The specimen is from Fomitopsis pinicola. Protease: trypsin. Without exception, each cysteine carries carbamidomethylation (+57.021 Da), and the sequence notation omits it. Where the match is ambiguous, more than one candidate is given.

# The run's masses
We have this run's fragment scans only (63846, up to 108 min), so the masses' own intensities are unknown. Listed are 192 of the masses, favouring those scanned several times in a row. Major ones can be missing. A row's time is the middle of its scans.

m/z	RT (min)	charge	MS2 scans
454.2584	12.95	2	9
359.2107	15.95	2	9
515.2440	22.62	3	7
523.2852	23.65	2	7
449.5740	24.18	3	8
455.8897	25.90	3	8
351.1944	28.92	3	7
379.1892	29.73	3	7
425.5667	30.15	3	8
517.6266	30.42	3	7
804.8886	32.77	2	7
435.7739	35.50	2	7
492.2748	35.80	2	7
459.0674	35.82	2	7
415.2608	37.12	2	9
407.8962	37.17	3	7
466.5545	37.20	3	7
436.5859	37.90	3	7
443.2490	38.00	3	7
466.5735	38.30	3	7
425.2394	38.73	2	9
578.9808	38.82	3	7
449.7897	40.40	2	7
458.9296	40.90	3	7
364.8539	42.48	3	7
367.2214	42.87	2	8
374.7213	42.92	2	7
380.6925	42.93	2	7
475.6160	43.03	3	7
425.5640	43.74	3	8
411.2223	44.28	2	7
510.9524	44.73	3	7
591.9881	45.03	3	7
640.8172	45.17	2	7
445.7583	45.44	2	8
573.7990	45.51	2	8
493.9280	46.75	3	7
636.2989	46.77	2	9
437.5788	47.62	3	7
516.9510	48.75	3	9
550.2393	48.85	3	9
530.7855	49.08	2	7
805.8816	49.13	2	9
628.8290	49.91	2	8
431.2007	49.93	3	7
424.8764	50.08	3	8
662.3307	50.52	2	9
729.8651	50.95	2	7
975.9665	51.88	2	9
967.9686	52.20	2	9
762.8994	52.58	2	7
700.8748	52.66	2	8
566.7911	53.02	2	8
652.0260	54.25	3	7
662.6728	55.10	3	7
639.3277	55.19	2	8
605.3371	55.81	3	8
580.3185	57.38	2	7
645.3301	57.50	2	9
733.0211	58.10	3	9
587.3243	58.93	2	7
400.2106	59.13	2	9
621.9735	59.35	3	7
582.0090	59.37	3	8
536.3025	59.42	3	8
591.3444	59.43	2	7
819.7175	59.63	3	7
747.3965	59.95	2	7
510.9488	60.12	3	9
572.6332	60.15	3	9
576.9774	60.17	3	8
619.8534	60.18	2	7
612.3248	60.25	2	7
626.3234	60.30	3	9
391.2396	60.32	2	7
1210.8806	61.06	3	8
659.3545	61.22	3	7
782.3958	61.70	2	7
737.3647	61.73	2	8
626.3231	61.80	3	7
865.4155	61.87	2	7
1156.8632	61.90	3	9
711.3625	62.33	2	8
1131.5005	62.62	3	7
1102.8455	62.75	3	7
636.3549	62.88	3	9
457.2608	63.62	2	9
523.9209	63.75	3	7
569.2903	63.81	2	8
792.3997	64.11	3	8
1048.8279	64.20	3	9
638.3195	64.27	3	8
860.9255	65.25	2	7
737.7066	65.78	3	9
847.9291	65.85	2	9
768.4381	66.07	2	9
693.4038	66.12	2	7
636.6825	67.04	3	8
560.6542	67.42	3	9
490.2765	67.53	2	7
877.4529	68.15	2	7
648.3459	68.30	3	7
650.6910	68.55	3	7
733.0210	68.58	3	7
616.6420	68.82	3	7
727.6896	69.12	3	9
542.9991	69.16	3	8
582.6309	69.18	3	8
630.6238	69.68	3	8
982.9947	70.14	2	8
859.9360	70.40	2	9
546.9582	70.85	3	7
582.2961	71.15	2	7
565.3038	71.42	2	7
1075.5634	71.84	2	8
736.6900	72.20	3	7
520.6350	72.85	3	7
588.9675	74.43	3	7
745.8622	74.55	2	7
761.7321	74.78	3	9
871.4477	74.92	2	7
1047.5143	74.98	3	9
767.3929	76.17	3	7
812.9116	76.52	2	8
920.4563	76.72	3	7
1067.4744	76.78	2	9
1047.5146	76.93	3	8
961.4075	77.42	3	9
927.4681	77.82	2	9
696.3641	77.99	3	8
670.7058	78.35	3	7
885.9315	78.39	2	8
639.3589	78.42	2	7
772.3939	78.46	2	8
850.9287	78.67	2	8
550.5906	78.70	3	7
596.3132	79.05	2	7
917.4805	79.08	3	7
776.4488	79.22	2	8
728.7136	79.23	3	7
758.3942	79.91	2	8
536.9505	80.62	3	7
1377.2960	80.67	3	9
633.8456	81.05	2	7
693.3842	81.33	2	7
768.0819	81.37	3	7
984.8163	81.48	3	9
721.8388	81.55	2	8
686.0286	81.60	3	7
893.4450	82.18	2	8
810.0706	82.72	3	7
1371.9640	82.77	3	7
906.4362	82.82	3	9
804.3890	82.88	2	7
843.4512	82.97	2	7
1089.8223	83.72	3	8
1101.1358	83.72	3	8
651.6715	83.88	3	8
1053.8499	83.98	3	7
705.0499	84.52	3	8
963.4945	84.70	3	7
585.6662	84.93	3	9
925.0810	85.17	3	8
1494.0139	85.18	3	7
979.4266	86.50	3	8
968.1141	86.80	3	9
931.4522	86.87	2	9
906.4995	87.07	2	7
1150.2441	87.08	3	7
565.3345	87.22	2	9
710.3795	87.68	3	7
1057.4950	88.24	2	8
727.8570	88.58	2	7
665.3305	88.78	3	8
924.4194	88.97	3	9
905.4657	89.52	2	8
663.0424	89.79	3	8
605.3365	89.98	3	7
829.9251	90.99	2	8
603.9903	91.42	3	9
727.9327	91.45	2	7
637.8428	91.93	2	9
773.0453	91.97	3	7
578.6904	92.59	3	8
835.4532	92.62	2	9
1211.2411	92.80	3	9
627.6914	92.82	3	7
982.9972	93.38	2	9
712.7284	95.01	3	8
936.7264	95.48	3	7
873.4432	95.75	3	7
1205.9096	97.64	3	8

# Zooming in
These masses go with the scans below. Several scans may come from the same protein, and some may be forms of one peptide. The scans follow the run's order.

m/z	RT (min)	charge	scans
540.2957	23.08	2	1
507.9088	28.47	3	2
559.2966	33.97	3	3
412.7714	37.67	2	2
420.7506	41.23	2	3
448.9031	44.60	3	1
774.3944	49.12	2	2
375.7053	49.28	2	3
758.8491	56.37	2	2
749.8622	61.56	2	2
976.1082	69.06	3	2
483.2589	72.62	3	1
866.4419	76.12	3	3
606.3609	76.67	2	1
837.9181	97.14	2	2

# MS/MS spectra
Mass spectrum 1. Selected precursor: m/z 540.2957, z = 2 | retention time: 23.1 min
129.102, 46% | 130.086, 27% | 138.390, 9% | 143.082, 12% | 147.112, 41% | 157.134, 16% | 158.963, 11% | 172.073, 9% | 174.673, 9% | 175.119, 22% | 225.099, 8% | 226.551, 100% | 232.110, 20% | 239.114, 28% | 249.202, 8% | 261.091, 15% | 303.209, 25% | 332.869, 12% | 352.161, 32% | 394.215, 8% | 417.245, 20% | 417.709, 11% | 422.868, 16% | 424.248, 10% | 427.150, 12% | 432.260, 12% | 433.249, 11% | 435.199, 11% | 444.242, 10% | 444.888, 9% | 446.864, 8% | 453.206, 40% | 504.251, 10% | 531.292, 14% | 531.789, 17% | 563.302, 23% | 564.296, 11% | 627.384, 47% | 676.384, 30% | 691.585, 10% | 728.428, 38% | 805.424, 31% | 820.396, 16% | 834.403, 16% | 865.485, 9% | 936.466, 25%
Proposed peptides:
- (ac)-ATHTPINGVK, 99%
From: Protein kinase domain-containing protein (FOMPIDRAFT_1125104, S8E7C0, Fomitopsis schrenkii)
Identified fragments: 147.112 [y(1)]; 417.245 [y(4)]; 627.384 [y(6)]; 728.428 [y(7)]; 865.485 [y(8)]; 433.249 [y(8)²⁺]; 352.161 [b(3)]; 453.206 [b(4)]; 834.403 [b(8)]; 417.709 [b(8)²⁺]; 129.102 [y(1)-H2O]; 130.086 [y(1)-NH3]; 424.248 [y(8)-H2O²⁺]; 435.199 [b(4)-H2O]; 531.292 [precursor-H2O²⁺]; 531.789 [precursor-NH3²⁺]

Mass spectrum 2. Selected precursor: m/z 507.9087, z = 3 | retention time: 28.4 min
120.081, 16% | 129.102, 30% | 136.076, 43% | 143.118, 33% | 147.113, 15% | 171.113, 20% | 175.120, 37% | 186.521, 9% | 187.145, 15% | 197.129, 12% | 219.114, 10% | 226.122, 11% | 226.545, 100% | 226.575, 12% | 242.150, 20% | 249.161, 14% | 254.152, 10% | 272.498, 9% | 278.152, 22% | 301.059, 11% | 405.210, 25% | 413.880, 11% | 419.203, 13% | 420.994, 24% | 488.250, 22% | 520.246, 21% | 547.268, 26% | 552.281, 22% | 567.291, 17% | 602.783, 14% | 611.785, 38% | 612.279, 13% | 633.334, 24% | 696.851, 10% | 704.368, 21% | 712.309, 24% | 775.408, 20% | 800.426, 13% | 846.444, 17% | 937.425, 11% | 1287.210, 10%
Proposed peptides:
- EGLERPQCFTER, 99%
From: Acetyl-CoA synthetase-like protein (FOMPIDRAFT_1144338, S8EBM3, Fomitopsis schrenkii)
Identified fragments: 175.120 [y(1)]; 405.210 [y(3)]; 552.281 [y(4)]; 712.309 [y(5)]; 937.425 [y(7)]; 547.268 [y(8)²⁺]; 611.785 [y(9)²⁺]; 696.851 [y(11)²⁺]; 602.783 [y(9)-H2O²⁺]; 567.291 [b(5)-H2O]; 120.081 [F immonium]

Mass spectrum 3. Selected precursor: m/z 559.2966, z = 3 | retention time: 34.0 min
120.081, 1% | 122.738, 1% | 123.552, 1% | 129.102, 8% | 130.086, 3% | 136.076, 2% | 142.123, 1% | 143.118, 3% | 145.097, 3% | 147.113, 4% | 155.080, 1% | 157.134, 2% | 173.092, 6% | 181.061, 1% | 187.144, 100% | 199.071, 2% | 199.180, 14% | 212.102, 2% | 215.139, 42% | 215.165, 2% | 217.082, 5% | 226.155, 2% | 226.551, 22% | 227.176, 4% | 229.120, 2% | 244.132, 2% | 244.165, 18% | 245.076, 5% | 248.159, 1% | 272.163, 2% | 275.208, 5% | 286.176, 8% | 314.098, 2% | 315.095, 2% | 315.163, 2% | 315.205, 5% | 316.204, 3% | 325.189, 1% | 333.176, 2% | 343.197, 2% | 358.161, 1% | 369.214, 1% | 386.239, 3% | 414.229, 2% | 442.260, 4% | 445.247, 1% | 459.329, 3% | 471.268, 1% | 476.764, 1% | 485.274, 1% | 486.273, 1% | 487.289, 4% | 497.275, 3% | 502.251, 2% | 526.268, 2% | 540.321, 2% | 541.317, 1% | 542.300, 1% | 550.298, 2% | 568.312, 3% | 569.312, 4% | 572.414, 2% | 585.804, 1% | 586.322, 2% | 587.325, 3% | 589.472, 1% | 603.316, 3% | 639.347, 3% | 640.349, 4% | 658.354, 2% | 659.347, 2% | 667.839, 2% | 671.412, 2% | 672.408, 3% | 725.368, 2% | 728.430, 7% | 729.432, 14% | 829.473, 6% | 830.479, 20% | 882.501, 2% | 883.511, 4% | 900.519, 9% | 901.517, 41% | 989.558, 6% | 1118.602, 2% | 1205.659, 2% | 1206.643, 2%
Proposed peptides:
- LLDESESNSEIAIKK, 90%
From: Protein kinase domain-containing protein (FOMPIDRAFT_1125104, S8E7C0, Fomitopsis schrenkii)
Identified fragments: 147.113 [y(1)]; 275.208 [y(2)]; 459.329 [y(4)]; 572.414 [y(5)]; 989.558 [y(9)]; 1118.602 [y(10)]; 1205.659 [y(11)]; 603.316 [y(11)²⁺]; 667.839 [y(12)²⁺]; 725.368 [y(13)²⁺]; 227.176 [b(2)]; 129.102 [y(1)-H2O]; 130.086 [y(1)-NH3]; 386.239 [y(7)-NH3²⁺]; 486.273 [y(9)-H2O²⁺]; 199.180 [a(2)]
Probably co-isolated: TLATGIATAAPK, 2+, precursor 557.83. Ions: 215.139 [b(2)]; 244.165 [y(2)]; 286.176 [b(3)]; 315.205 [y(3)]; 487.289 [y(5)]; 671.412 [y(7)]; 728.430 [y(8)]; 829.473 [y(9)]; 900.519 [y(10)]

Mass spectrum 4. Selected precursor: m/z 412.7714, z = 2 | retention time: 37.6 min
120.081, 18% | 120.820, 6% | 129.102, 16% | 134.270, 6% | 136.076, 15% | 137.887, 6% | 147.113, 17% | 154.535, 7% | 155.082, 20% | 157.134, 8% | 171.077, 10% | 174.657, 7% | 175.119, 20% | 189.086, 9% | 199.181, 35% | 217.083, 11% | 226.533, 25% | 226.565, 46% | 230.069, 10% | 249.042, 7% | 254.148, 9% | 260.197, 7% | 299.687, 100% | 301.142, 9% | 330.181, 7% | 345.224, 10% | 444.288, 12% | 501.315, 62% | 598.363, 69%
Proposed peptides:
- LLPGVVAR, 85%
- LIPGVVAR, 5%
From: Acetyl-CoA synthetase-like protein (FOMPIDRAFT_1144338, S8EBM3, Fomitopsis schrenkii)
Identified fragments, taking the likeliest candidate: 175.119 [y(1)]; 345.224 [y(3)]; 444.288 [y(4)]; 501.315 [y(5)]; 598.363 [y(6)]; 299.687 [y(6)²⁺]; 199.181 [a(2)]; 155.082 [internal PG]; 254.148 [internal PGV]

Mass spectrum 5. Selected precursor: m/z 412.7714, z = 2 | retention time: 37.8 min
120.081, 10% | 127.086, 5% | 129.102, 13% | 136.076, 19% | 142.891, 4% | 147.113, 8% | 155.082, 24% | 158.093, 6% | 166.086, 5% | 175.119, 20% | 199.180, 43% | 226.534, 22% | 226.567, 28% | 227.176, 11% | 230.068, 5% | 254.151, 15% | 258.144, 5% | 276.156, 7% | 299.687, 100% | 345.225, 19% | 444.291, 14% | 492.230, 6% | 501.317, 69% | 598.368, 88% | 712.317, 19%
The same precursor as scan 4 and at about the same time. Shared peaks include that scan's y(1), y(3), y(4), y(5), y(6) and y(6)²⁺.
Proposed peptides:
- LLPGVVAR, 85%
- LIPGVVAR, 5%
From: Acetyl-CoA synthetase-like protein (FOMPIDRAFT_1144338, S8EBM3, Fomitopsis schrenkii)
Identified fragments, taking the likeliest candidate: 175.119 [y(1)]; 345.225 [y(3)]; 444.291 [y(4)]; 501.317 [y(5)]; 598.368 [y(6)]; 299.687 [y(6)²⁺]; 227.176 [b(2)]; 158.093 [y(1)-NH3]; 199.180 [a(2)]; 127.086 [internal PG-CO]; 155.082 [internal PG]; 254.151 [internal PGV]

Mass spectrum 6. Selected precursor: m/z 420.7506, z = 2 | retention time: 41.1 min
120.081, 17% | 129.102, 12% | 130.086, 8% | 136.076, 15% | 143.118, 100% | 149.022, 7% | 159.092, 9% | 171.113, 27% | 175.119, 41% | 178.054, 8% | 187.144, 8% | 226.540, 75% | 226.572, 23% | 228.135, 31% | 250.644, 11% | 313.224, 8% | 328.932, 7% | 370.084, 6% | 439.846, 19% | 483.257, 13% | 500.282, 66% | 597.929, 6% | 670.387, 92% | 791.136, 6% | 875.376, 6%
Proposed peptides:
- AVGLPLDR, 55%
- none of these, 45%
From: Acetyl-CoA synthetase-like protein (FOMPIDRAFT_1144338, S8EBM3, Fomitopsis schrenkii), if the peptide is right
Identified fragments: 175.119 [y(1)]; 500.282 [y(4)]; 250.644 [y(4)²⁺]; 670.387 [y(6)]; 171.113 [b(2)]; 228.135 [b(3)]; 483.257 [y(4)-NH3]; 143.118 [a(2)]

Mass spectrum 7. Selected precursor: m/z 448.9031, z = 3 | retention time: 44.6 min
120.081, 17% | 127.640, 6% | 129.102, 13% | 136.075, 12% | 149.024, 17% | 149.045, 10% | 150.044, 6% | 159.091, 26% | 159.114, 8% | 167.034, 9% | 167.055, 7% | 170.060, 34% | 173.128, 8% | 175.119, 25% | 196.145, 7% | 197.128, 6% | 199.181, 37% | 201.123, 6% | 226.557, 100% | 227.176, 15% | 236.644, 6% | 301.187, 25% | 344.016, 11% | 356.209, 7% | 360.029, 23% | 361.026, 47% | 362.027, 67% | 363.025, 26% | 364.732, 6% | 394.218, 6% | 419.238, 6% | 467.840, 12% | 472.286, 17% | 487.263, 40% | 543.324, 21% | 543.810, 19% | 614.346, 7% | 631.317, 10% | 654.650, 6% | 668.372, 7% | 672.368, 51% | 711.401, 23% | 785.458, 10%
Proposed peptides:
- EELSVRPDLMR, 90%
From: Protein kinase domain-containing protein (FOMPIDRAFT_1125104, S8E7C0, Fomitopsis schrenkii)
Identified fragments: 175.119 [y(1)]; 419.238 [y(3)]; 631.317 [y(5)]; 394.218 [y(6)²⁺]; 487.263 [y(8)²⁺]; 543.810 [y(9)²⁺]

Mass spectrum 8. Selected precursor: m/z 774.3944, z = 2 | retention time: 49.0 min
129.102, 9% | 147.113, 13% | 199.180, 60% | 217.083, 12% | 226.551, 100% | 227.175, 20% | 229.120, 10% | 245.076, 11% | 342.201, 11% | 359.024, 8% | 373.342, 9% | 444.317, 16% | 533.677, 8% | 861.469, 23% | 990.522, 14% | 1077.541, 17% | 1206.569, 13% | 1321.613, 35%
Relative to scan 3, the neutral mass is about 128.09 Da lighter. The peaks in common include that scan's b(2) and y(1). Shifted by that mass: scan 3's y(5) to 444.317 (y(4) here), y(9) to 861.469 (y(8) here), y(10) to 990.522 (y(9) here).
Proposed peptides:
- LLDESESNSEIAIK, 99%
From: Protein kinase domain-containing protein (FOMPIDRAFT_1125104, S8E7C0, Fomitopsis schrenkii)
Identified fragments: 147.113 [y(1)]; 444.317 [y(4)]; 861.469 [y(8)]; 990.522 [y(9)]; 1077.541 [y(10)]; 1206.569 [y(11)]; 1321.613 [y(12)]; 227.175 [b(2)]; 342.201 [b(3)]; 129.102 [y(1)-H2O]; 199.180 [a(2)]; 217.083 [internal ES]; 229.120 [internal LD]; 245.076 [internal DE]

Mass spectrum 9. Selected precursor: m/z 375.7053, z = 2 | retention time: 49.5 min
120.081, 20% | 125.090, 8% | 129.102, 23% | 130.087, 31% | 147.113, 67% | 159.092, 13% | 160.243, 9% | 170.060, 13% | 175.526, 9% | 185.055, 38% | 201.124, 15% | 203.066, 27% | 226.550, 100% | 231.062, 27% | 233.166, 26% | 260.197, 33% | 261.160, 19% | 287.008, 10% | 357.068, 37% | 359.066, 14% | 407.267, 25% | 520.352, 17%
Proposed peptides: unknown

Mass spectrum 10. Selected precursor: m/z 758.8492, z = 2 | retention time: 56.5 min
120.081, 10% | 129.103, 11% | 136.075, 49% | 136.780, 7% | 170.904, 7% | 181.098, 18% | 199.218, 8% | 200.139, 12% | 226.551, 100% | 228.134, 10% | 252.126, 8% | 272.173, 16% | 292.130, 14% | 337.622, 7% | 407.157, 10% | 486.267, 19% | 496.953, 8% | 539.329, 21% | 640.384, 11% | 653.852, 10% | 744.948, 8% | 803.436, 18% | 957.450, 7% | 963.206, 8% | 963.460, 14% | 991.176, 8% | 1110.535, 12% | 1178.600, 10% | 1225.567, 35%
Proposed peptides:
- YQN(deam)FCYSPAIPR, 90%
From: Glucooligosaccharide oxidase (DAEQUDRAFT_717674, A0A165LPX3, Daedalea quercina)
Identified fragments: 272.173 [y(2)]; 640.384 [y(6)]; 803.436 [y(7)]; 963.460 [y(8)]; 1110.535 [y(9)]; 1225.567 [y(10)]; 292.130 [b(2)]; 407.157 [b(3)]; 120.081 [F immonium]; 136.075 [Y immonium]

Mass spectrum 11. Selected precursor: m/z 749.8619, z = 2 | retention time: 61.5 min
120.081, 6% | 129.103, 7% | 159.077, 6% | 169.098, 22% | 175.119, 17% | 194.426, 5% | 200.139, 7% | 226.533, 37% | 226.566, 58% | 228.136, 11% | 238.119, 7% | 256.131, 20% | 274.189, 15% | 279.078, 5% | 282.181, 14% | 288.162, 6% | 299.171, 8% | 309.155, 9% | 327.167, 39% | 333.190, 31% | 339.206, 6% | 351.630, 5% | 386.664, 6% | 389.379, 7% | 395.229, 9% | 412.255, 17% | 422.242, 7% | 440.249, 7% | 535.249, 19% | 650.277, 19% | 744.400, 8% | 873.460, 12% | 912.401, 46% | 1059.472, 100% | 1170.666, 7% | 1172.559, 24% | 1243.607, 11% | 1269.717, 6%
Proposed peptides:
- TGPAIFYVDSDGTR, 99%
From: Proteasome subunit beta (FOMPIDRAFT_1025230, S8FEG6, Fomitopsis schrenkii)
Identified fragments: 175.119 [y(1)]; 333.190 [y(3)]; 535.249 [y(5)]; 650.277 [y(6)]; 912.401 [y(8)]; 1059.472 [y(9)]; 1172.559 [y(10)]; 1243.607 [y(11)]; 159.077 [b(2)]; 256.131 [b(3)]; 327.167 [b(4)]; 440.249 [b(5)]; 238.119 [b(3)-H2O]; 309.155 [b(4)-H2O]; 422.242 [b(5)-H2O]; 228.136 [a(3)]; 299.171 [a(4)]; 412.255 [a(5)]; 169.098 [internal PA]; 282.181 [internal PAI]; 339.206 [internal GPAI]; 120.081 [F immonium]

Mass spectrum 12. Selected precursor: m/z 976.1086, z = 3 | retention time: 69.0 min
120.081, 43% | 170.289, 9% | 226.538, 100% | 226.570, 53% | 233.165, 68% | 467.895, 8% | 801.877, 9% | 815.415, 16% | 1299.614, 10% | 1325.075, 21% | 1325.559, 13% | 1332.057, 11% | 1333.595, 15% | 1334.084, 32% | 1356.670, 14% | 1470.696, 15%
Proposed peptides:
- FIGNYDVSEMHYNGPTGTQGYGYSIR, 60%
- none of these, 40%
From: Proteasome subunit beta (FOMPIDRAFT_1025230, S8FEG6, Fomitopsis schrenkii), if the peptide is right
Identified fragments: 815.415 [y(7)]; 1356.670 [y(13)]; 1470.696 [y(14)]; 1333.595 [y(24)²⁺]; 1325.075 [y(24)-NH3²⁺]; 233.165 [a(2)]; 120.081 [F immonium]

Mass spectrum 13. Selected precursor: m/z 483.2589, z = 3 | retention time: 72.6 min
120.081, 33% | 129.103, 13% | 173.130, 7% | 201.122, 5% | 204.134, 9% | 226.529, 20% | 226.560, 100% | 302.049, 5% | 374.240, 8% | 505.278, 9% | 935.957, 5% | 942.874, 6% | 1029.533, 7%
Proposed peptides:
- DIKPDNFLMGIGK, 90%
From: non-specific serine/threonine protein kinase (DAEQUDRAFT_762152, A0A165TC32, Daedalea quercina)
Identified fragments: 204.134 [y(2)]; 374.240 [y(4)]; 505.278 [y(5)]; 129.103 [y(1)-H2O]; 201.122 [a(2)]; 120.081 [F immonium]

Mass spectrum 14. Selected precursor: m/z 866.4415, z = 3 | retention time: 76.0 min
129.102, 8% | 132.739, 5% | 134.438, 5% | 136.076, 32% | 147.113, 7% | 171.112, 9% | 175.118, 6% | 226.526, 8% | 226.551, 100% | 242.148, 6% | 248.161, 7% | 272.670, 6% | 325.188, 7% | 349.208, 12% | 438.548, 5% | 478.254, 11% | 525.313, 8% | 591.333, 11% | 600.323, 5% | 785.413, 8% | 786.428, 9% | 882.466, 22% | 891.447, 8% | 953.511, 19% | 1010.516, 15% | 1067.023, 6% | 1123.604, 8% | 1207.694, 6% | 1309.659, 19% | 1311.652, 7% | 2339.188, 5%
Proposed peptides:
- LGATVTGANPAYTAGELQYQLETTK, 99%
From: Acetyl-CoA synthetase-like protein (FOMPIDRAFT_1144338, S8EBM3, Fomitopsis schrenkii)
Identified fragments: 147.113 [y(1)]; 248.161 [y(2)]; 349.208 [y(3)]; 478.254 [y(4)]; 591.333 [y(5)]; 1010.516 [y(8)]; 1123.604 [y(9)]; 1309.659 [y(11)]; 171.112 [b(2)]; 242.148 [b(3)]; 785.413 [b(9)]; 882.466 [b(10)]; 953.511 [b(11)]; 129.102 [y(1)-H2O]; 325.188 [b(4)-H2O]; 525.313 [b(6)-H2O]; 136.076 [Y immonium]

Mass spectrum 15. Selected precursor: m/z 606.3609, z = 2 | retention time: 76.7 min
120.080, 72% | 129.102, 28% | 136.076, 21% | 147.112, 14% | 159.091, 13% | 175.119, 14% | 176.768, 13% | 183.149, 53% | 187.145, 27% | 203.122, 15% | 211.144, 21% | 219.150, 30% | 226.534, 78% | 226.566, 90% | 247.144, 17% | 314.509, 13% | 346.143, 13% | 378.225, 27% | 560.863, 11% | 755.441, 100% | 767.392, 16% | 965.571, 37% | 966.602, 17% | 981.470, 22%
Proposed peptides:
- FVPIPLEQLR, 60%
- none of these, 40%
From: Protein kinase domain-containing protein (FOMPIDRAFT_1125104, S8E7C0, Fomitopsis schrenkii), if the peptide is right
Identified fragments: 175.119 [y(1)]; 755.441 [y(6)]; 378.225 [y(6)²⁺]; 965.571 [y(8)]; 247.144 [b(2)]; 219.150 [a(2)]; 120.080 [F immonium]

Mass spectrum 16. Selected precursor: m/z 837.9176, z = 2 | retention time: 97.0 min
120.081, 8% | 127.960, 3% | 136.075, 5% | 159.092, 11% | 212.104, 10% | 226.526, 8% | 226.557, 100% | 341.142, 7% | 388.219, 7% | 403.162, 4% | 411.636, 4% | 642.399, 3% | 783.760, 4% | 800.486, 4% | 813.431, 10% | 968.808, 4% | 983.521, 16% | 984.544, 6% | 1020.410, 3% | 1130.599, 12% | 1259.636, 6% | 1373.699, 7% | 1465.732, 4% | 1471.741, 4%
Proposed peptides:
- GFPNEFGIFLNYTR, 90%
From: non-specific serine/threonine protein kinase (DAEQUDRAFT_762152, A0A165TC32, Daedalea quercina)
Identified fragments: 813.431 [y(6)]; 983.521 [y(8)]; 1130.599 [y(9)]; 1259.636 [y(10)]; 1373.699 [y(11)]; 120.081 [F immonium]; 136.075 [Y immonium]

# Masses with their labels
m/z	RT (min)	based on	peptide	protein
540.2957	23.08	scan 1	(ac)-ATHTPINGVK	Protein kinase domain-containing protein (S8E7C0)
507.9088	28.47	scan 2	EGLERPQCFTER	Acetyl-CoA synthetase-like protein (S8EBM3)
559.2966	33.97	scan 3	LLDESESNSEIAIKK	Protein kinase domain-containing protein (S8E7C0)
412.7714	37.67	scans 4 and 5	LLPGVVAR	Acetyl-CoA synthetase-like protein (S8EBM3)
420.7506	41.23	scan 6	AVGLPLDR (uncertain)	Acetyl-CoA synthetase-like protein (S8EBM3), if the peptide is right
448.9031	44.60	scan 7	EELSVRPDLMR	Protein kinase domain-containing protein (S8E7C0)
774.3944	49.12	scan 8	LLDESESNSEIAIK	Protein kinase domain-containing protein (S8E7C0)
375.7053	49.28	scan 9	unlabelled	-
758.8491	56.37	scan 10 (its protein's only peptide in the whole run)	YQN(deam)FCYSPAIPR	Glucooligosaccharide oxidase (A0A165LPX3) (rests on one peptide)
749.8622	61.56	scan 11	TGPAIFYVDSDGTR	Proteasome subunit beta (S8FEG6)
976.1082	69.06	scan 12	FIGNYDVSEMHYNGPTGTQGYGYSIR (uncertain)	Proteasome subunit beta (S8FEG6), if the peptide is right
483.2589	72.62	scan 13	DIKPDNFLMGIGK	non-specific serine/threonine protein kinase (A0A165TC32)
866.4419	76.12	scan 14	LGATVTGANPAYTAGELQYQLETTK	Acetyl-CoA synthetase-like protein (S8EBM3)
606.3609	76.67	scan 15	FVPIPLEQLR (uncertain)	Protein kinase domain-containing protein (S8E7C0), if the peptide is right
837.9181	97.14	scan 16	GFPNEFGIFLNYTR	non-specific serine/threonine protein kinase (A0A165TC32)

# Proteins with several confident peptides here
- Scans 1, 3, 7 and 8: 4 peptides of Protein kinase domain-containing protein (FOMPIDRAFT_1125104, S8E7C0, Fomitopsis schrenkii). These scans cover residues 2-11, 58-72 and 351-361 of its 395 residues. Scan 15 may belong here too.
- Scans 2, 4, 5 and 14: 3 peptides of Acetyl-CoA synthetase-like protein (FOMPIDRAFT_1144338, S8EBM3, Fomitopsis schrenkii). These scans cover residues 101-125, 176-187 and 381-388 of its 581 residues. Scan 6 may belong here too.
- Scans 13 and 16: 2 peptides of non-specific serine/threonine protein kinase (DAEQUDRAFT_762152, A0A165TC32, Daedalea quercina). These scans cover residues 136-148 and 251-264 of its 361 residues.